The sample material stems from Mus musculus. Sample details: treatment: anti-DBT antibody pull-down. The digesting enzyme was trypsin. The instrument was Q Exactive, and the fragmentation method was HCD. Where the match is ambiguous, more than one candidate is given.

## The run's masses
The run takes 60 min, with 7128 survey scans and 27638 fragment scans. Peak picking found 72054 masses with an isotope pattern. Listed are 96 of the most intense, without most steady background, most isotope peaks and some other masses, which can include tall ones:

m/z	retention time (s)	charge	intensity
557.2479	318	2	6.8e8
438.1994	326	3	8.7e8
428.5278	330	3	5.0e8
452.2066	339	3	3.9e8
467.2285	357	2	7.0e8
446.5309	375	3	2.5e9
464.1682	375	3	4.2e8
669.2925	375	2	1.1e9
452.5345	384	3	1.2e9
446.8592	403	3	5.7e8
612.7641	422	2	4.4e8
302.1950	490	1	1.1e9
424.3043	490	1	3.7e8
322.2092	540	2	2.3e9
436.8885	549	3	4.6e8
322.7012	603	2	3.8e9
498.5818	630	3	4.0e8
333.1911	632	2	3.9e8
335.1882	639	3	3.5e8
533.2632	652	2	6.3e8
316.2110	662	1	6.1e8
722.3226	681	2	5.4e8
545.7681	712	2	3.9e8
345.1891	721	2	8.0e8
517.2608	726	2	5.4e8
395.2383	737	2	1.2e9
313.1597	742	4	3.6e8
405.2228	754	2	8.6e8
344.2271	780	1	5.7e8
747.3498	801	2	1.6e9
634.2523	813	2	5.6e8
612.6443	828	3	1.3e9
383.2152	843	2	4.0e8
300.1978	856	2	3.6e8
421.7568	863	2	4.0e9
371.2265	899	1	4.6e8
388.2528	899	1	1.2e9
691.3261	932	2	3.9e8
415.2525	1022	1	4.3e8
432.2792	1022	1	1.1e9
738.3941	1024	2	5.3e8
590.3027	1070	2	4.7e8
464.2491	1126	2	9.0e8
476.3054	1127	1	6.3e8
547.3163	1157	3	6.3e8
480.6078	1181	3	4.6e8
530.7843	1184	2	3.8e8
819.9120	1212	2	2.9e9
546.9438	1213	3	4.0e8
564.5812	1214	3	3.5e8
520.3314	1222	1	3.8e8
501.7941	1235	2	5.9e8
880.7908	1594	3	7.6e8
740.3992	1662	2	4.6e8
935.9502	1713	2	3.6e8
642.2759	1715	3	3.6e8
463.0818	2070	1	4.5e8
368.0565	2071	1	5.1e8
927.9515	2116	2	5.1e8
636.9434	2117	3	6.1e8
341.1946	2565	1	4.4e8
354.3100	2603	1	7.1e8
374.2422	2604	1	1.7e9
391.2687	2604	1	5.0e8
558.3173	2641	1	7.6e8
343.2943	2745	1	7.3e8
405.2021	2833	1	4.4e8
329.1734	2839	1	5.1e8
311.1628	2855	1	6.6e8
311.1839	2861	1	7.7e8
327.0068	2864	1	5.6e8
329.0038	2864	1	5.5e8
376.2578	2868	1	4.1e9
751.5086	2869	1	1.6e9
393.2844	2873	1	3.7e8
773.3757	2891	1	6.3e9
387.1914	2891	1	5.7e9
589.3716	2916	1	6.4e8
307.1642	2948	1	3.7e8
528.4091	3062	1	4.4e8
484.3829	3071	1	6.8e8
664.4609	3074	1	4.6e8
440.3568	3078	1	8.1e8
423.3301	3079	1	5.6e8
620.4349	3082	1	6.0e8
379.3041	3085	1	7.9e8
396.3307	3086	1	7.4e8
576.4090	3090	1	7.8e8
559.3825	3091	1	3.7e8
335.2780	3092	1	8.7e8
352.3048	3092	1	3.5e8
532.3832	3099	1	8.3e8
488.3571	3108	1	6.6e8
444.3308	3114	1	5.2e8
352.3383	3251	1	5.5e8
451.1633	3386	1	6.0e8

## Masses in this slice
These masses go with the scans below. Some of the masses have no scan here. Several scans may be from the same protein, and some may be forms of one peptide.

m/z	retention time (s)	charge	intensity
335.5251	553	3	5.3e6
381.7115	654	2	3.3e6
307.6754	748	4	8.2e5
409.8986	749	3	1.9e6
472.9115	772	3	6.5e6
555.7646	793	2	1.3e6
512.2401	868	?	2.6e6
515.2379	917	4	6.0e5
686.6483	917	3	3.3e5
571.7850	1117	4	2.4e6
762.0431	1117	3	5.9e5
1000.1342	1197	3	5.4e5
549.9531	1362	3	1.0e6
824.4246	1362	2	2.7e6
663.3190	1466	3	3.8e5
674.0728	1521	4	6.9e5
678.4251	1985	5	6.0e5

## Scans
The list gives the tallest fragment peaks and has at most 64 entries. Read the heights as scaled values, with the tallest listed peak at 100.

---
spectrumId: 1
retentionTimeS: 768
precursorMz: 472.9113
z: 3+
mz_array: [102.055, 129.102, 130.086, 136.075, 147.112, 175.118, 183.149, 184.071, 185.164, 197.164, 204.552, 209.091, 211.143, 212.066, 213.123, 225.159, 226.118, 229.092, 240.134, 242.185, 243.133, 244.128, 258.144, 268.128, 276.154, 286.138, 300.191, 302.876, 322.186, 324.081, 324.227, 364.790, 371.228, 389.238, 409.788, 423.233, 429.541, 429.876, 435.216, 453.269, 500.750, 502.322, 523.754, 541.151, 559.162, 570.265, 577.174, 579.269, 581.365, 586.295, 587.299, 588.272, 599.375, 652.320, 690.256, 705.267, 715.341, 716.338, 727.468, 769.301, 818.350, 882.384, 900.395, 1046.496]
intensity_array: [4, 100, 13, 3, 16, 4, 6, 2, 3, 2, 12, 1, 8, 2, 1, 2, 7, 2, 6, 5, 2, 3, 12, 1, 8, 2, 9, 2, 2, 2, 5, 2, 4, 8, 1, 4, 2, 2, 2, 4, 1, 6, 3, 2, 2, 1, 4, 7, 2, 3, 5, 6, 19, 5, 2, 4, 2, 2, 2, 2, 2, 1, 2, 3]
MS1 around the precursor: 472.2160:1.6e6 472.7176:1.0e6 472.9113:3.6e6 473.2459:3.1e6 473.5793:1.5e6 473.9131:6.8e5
Fragment annotation:
mz,ion
147.11,y1 +K
276.15,y2 +E
389.24,y3 +I
502.32,y4 +L
599.38,y5 +P
300.19,y5 2+
818.35,b7
129.10,y1-H2O
130.09,y1-NH3
258.14,y2-H2O
371.23,y3-H2O
581.37,y5-H2O
324.23,internal-PLI
453.27,internal-PLIE
102.06,imm(E)
Candidates, best first:
1. (+57.02)-STTELNDPLIEK	about even, 40%

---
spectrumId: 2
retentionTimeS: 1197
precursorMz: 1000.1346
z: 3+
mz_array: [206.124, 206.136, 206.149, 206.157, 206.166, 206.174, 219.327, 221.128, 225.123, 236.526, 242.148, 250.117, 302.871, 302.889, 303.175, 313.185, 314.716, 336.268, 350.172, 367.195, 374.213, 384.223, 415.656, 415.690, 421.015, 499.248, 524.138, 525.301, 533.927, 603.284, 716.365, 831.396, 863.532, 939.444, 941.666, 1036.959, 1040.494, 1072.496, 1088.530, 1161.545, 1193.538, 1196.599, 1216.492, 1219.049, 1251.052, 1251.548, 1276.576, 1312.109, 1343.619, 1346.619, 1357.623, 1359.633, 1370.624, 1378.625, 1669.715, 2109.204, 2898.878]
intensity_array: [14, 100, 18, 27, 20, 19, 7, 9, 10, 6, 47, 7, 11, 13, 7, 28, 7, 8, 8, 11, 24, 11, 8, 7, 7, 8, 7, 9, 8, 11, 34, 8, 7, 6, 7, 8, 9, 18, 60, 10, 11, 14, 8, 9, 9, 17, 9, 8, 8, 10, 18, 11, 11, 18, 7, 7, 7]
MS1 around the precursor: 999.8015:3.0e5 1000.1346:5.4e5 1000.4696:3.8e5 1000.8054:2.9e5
Fragment annotation:
mz,ion
303.18,y3 +AGR
374.21,y4 +A
603.28,y7 +GGD
716.37,y8 +L
831.40,y9 +D
1088.53,y12 +GSL
1357.62,y15 +PGN(+0.98)
1193.54,y25 2+
1251.05,y26 2+ +D
1378.63,y29 2+ +AAL
242.15,b2 +LQ
313.19,b3 +A
384.22,b4 +A
1040.49,b11
1196.60,b12 +R
350.17,y8-NH3 2+
1219.05,y26-CH4SO 2+
1346.62,y29-CH4SO 2+
225.12,b2-NH3
367.20,b4-NH3
1251.55,y26 2+ 13C
Candidates, best first:
1. LQAALDNEAGGRPAM(+15.99)EPGN(+0.98)GSLDLGGDAAGR with an M+1 precursor	highly likely, 90%

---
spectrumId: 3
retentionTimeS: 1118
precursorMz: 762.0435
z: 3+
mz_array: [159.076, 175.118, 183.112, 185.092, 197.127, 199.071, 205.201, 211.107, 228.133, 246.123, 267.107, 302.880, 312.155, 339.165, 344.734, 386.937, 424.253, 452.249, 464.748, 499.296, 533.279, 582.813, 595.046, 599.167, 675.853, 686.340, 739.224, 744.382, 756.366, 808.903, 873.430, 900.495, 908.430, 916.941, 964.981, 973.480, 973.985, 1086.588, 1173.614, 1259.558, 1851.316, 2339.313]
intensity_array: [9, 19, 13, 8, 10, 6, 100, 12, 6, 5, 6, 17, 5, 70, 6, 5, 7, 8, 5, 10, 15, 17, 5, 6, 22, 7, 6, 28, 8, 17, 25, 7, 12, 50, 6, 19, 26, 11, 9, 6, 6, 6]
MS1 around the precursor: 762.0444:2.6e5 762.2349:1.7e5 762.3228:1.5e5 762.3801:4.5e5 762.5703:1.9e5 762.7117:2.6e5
Fragment annotation:
mz,ion
175.12,y1 +R
499.30,y4 +PVQ
464.75,y8 2+
533.28,y9 2+ +H
582.81,y10 2+ +V
675.85,y11 2+ +W
744.38,y12 2+ +H
808.90,y13 2+ +E
873.43,y14 2+ +E
916.94,y15 2+ +S
973.48,y16 2+ +L
211.11,b2 +(-17.03)-QV
339.17,b3 +Q
452.25,b4 +L
908.43,y15-NH3 2+
183.11,a2
424.25,a4
756.37,prec-NH3 3+
197.13,internal-PV
228.13,internal-VQ
267.11,internal-EH
973.99,y16 2+ 13C
Candidates, best first:
1. (-17.03)-QVQLSEEHWVHESGRPVQR	almost certain, 99%

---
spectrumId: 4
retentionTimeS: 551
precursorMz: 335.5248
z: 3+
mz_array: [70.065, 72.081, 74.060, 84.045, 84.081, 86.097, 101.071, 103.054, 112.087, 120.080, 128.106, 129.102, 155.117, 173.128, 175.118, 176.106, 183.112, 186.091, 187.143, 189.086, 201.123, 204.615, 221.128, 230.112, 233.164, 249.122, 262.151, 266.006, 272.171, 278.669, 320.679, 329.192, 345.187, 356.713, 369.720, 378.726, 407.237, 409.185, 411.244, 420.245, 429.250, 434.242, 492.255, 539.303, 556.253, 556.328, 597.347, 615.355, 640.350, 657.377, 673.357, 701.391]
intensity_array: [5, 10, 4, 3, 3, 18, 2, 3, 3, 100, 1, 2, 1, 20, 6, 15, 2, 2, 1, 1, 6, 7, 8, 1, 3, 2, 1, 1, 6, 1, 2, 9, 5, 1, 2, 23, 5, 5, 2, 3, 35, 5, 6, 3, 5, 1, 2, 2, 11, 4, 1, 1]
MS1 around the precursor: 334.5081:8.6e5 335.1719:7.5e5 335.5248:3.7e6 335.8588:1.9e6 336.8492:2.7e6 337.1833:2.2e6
Fragment annotation:
mz,ion
175.12,y1 +R
272.17,y2 +P
556.33,y4 +QR
278.67,y4 2+
657.38,y5 +T
329.19,y5 2+
378.73,y6 2+ +V
429.25,y7 2+ +T
249.12,b2 +FT
411.24,y3-NH3
539.30,y4-NH3
640.35,y5-NH3
320.68,y5-NH3 2+
369.72,y6-H2O 2+
420.25,y7-H2O 2+
221.13,a2
173.13,internal-TV-CO
183.11,internal-TV-H2O
201.12,internal-TV
230.11,internal-TQ
70.07,imm(P)
72.08,imm(V)
74.06,imm(T)
84.05,imm(Q-NH3)
101.07,imm(Q)
112.09,imm(R-NH3)
120.08,imm(F)
Candidates, best first:
1. FTVTQRPR	almost certain, 99%

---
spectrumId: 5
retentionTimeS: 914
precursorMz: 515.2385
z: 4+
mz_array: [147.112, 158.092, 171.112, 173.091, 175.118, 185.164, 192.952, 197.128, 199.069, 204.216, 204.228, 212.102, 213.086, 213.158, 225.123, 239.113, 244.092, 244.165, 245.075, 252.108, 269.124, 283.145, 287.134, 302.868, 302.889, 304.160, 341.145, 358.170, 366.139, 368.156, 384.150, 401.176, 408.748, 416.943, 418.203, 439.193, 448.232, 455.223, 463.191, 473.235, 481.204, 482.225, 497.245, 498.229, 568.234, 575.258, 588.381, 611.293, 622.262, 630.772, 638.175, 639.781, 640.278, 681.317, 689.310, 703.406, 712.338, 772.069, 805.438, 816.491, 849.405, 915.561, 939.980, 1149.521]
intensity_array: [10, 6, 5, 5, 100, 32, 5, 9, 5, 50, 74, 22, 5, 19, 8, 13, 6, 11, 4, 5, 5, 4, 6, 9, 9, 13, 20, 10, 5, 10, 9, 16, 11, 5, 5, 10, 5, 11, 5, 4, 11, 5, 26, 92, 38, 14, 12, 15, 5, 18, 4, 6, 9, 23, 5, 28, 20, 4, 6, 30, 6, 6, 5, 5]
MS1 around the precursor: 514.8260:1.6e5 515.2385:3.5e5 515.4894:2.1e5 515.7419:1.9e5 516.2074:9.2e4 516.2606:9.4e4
Fragment annotation:
mz,ion
175.12,y1 +R
448.23,y3 +C(+57.02)I
611.29,y4 +Y
712.34,y5 +T
849.41,y6 +H
482.23,y7 2+ +N
1149.52,y9 +GE
575.26,y9 2+
639.78,y10 2+ +E
689.31,y11 2+ +V
239.11,b2 +TH
368.16,b3 +E
439.19,b4 +A
568.23,b5 +E
681.32,b6 +I
455.22,b8 2+ +VE
158.09,y1-NH3
630.77,y10-H2O 2+
640.28,y10 2+ 13C
Candidates, best first:
1. THEAEIVEGENHTYC(+57.02)IR	almost certain, 99%

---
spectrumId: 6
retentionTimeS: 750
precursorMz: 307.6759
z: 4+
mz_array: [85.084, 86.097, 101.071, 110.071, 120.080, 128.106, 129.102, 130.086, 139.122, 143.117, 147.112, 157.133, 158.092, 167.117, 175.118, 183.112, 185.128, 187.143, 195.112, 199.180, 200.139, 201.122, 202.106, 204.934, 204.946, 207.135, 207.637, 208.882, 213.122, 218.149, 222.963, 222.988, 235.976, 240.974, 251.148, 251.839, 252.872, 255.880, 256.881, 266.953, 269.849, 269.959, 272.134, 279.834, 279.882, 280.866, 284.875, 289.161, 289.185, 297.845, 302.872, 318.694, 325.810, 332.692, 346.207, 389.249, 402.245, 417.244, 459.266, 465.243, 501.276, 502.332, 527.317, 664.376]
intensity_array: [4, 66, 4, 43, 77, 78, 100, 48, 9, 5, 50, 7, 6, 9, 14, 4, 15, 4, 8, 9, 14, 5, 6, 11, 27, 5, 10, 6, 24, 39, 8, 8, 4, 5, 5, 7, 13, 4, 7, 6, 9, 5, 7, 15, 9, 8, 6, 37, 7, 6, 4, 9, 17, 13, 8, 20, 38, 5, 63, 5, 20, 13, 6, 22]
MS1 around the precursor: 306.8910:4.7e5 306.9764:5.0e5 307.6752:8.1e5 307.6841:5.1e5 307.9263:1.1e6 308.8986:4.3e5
Fragment annotation:
mz,ion
147.11,y1 +K
218.15,y2 +A
289.19,y3 +A
346.21,y4 +G
417.24,y5 +A
200.14,b2 +AK
527.32,b5 +LDV
664.38,b6 +H
332.69,b6 2+
129.10,y1-H2O
130.09,y1-NH3
201.12,y2-NH3
183.11,b2-NH3
465.24,internal-LDVH
86.10,imm(L/I)
110.07,imm(H)
120.08,imm(F)
Candidates, best first:
1. AKLDVHFAGAAK	almost certain, 99%

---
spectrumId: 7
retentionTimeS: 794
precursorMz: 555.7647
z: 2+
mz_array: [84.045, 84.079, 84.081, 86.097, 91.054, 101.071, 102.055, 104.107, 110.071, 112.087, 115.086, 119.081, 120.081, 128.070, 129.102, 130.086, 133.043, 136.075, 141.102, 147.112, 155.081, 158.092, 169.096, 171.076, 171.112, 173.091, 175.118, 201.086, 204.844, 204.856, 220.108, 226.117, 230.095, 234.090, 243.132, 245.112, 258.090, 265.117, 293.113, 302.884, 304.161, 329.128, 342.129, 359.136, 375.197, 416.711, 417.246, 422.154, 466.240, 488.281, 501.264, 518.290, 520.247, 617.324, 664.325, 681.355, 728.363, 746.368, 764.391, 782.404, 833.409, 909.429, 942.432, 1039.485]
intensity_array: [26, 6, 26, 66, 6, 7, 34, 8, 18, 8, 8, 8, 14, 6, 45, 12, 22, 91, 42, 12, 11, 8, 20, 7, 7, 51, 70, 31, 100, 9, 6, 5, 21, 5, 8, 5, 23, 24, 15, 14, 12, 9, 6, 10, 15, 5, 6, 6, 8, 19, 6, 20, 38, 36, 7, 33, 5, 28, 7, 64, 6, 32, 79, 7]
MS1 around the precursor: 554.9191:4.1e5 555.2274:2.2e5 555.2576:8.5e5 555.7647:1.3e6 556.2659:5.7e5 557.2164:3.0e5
Fragment annotation:
mz,ion
175.12,y1 +R
304.16,y2 +E
417.25,y3 +L
518.29,y4 +T
681.36,y5 +Y
782.40,y6 +T
942.43,y7 +C(+57.02)
1039.49,y8 +P
520.25,y8 2+
169.10,b2 +AP
329.13,b3 +C(+57.02)
158.09,y1-NH3
501.26,y4-NH3
664.33,y5-NH3
764.39,y6-H2O
141.10,a2
230.10,internal-PC(+57.02)-CO
243.13,internal-LE
258.09,internal-PC(+57.02)
265.12,internal-TY
359.14,internal-PC(+57.02)T
84.05,imm(E-H2O)
86.10,imm(L/I)
102.06,imm(E)
112.09,imm(R-NH3)
133.04,imm(C(cam))
136.08,imm(Y)
Candidates, best first:
1. APC(+57.02)TYTLER	almost certain, 99%

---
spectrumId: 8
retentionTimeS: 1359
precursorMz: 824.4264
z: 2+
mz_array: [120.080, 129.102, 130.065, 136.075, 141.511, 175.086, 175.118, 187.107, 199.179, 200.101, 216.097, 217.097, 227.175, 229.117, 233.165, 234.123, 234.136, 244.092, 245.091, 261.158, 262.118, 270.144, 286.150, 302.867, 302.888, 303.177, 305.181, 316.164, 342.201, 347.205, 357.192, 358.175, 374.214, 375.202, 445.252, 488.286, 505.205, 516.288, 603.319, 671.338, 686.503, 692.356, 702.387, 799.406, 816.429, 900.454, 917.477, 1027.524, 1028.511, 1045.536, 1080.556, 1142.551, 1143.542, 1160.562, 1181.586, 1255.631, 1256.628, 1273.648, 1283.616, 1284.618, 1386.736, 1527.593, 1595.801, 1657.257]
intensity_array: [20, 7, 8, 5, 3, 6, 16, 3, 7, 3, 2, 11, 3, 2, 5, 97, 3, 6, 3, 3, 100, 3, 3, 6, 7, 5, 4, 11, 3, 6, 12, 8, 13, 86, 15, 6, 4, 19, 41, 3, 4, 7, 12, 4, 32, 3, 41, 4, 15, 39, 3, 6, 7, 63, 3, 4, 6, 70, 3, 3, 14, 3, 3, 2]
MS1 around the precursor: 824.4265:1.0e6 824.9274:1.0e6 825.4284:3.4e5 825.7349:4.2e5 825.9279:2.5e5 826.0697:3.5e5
Fragment annotation:
mz,ion
175.12,y1 +R
303.18,y2 +Q
374.21,y3 +A
445.25,y4 +A
516.29,y5 +A
702.39,y7 +VS
816.43,y8 +N
917.48,y9 +T
1160.56,y11 +DQ
1273.65,y12 +L
1386.74,y13 +I
262.12,b2 +NF
375.20,b3 +I
488.29,b4 +L
1045.54,b9
286.15,y2-NH3
799.41,y8-NH3
900.45,y9-NH3
1142.55,y11-H2O
1143.54,y11-NH3
1255.63,y12-H2O
245.09,b2-NH3
357.19,b3-H2O
358.18,b3-NH3
1027.52,b9-H2O
1028.51,b9-NH3
1256.63,b12-H2O
234.12,a2
347.21,a3
187.11,internal-VS
199.18,internal-IL-CO
200.10,internal-AQ
216.10,internal-TN
227.18,internal-IL
229.12,internal-LD
233.17,internal-FI-CO
244.09,internal-DQ
261.16,internal-FI
342.20,internal-ILD
120.08,imm(F)
Candidates, best first:
1. NFILDQTNVSAAAQR	almost certain, 99%

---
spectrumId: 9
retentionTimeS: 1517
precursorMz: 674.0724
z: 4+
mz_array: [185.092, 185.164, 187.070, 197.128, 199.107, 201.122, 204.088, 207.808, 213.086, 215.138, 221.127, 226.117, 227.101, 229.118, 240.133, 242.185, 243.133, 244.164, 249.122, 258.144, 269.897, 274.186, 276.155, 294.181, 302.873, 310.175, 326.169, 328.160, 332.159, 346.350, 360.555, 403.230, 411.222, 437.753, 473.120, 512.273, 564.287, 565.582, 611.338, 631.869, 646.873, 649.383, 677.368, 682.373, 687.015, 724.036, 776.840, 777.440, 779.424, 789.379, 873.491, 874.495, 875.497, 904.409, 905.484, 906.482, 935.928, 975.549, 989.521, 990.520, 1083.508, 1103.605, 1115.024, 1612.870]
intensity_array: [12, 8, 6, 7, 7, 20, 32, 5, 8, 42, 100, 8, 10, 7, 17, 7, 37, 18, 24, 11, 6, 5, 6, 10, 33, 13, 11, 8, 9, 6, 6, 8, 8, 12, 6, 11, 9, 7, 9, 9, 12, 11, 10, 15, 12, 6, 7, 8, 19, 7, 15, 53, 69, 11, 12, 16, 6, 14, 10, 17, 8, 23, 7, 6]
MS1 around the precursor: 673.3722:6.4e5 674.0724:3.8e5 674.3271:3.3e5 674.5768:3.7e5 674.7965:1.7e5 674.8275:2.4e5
Fragment annotation: none
Candidates, best first: unassigned

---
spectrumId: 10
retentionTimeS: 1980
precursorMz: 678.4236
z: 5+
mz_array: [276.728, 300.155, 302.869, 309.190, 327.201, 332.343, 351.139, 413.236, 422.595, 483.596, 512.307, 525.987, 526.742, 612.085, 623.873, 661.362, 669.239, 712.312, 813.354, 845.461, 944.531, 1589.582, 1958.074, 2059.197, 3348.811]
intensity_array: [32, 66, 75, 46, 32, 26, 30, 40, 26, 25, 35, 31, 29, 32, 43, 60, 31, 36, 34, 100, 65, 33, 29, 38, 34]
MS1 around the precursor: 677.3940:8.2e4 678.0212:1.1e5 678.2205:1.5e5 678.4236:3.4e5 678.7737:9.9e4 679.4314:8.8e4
Fragment annotation: none
Candidates, best first: no peptide assigned

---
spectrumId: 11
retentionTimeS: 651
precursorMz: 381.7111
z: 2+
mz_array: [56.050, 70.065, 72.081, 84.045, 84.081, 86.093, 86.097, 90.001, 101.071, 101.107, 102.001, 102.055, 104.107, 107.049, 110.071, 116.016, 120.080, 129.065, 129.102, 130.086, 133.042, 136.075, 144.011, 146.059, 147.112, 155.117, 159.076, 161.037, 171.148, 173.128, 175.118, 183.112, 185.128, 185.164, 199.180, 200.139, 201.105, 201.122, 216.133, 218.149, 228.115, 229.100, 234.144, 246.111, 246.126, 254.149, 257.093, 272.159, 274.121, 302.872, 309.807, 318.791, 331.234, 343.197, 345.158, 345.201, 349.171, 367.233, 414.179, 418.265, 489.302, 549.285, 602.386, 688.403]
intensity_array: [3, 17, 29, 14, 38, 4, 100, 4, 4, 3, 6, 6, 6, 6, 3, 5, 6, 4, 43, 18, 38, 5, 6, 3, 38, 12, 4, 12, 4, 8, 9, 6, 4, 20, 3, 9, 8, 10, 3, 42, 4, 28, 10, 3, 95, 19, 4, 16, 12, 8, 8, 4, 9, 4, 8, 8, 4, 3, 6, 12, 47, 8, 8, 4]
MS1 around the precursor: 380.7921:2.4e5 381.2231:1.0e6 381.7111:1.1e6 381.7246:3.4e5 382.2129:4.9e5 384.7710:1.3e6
Fragment annotation:
mz,ion
147.11,y1 +K
218.15,y2 +A
331.23,y3 +I
418.27,y4 +S
489.30,y5 +A
602.39,y6 +L
274.12,b2 +C(+57.02)L
345.16,b3 +A
129.10,y1-H2O
130.09,y1-NH3
200.14,y2-H2O
201.12,y2-NH3
414.18,b4-H2O
133.04,a1
246.13,a2
159.08,internal-AS
185.13,internal-LA
254.15,internal-LAS-H2O
272.16,internal-LAS
343.20,internal-ASIA
84.08,imm(K-NH3)
86.10,imm(L/I)
101.11,imm(K)
Candidates, best first:
1. C(+57.02)LASIAK	almost certain, 99%

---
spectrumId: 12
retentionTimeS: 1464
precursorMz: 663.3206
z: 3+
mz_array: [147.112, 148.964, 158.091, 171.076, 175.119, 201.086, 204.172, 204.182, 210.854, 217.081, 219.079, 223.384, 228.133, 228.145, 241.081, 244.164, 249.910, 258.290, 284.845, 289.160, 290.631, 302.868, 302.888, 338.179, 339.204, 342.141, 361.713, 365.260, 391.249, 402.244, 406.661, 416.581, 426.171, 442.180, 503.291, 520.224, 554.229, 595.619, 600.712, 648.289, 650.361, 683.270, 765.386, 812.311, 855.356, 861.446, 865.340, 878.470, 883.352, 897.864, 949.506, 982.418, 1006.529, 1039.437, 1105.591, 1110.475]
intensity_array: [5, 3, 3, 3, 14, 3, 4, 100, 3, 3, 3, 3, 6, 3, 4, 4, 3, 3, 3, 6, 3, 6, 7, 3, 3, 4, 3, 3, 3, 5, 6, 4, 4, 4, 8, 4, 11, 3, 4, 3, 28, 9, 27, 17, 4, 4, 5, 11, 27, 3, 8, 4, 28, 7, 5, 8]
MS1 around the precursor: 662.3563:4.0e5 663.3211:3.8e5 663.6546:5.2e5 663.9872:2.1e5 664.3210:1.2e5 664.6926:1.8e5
Fragment annotation:
mz,ion
175.12,y1 +R
289.16,y2 +N
402.24,y3 +L
503.29,y4 +T
650.36,y5 +F
765.39,y6 +D
878.47,y7 +L
949.51,y8 +A
1006.53,y9 +G
1105.59,y10 +V
426.17,b4
554.23,b5 +Q
683.27,b6 +E
342.14,b6 2+
812.31,b7 +E
406.66,b7 2+
883.35,b8 +A
442.18,b8 2+
982.42,b9 +V
1039.44,b10 +G
520.22,b10 2+
1110.48,b11 +A
158.09,y1-NH3
861.45,y7-NH3
865.34,b8-H2O
855.36,a8
201.09,internal-EA
228.13,internal-LN
Candidates, best first:
1. HSSNQEEAVGALDFTLNR	almost certain, 99%

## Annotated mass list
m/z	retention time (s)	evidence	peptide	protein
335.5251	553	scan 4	FTVTQRPR	a variant or close relative of Hspg2
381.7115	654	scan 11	C(+57.02)LASIAK	TF of Bos taurus, a contaminant
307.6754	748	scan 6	AKLDVHFAGAAK	Flnc
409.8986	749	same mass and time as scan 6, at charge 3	AKLDVHFAGAAK	Flnc
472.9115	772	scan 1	(+57.02)-STTELNDPLIEK (only a guess)	Lmo7, if the peptide is right
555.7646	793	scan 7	APC(+57.02)TYTLER	Speg
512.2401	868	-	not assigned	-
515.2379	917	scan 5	THEAEIVEGENHTYC(+57.02)IR	Flna
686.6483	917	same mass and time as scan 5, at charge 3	THEAEIVEGENHTYC(+57.02)IR	Flna
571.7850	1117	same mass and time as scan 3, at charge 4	(-17.03)-QVQLSEEHWVHESGRPVQR	Hspg2
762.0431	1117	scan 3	(-17.03)-QVQLSEEHWVHESGRPVQR	Hspg2
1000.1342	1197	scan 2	LQAALDNEAGGRPAM(+15.99)EPGN(+0.98)GSLDLGGDAAGR with an M+1 precursor	Hnrnpu
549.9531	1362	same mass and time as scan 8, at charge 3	NFILDQTNVSAAAQR	Hnrnpu
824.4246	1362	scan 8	NFILDQTNVSAAAQR	Hnrnpu
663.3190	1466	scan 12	HSSNQEEAVGALDFTLNR	Sec16a
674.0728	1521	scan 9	not assigned	-
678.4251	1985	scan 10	not assigned	-

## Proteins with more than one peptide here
- Scans 2 and 8: 2 peptides of Heterogeneous nuclear ribonucleoprotein U (Hnrnpu, Q8VEK3). These scans cover residues 38-68 and 552-566 of its 800 residues.
- Scans 3 and 4: 2 peptides of Basement membrane-specific heparan sulfate proteoglycan core protein (Hspg2, Q05793) or of its close relatives.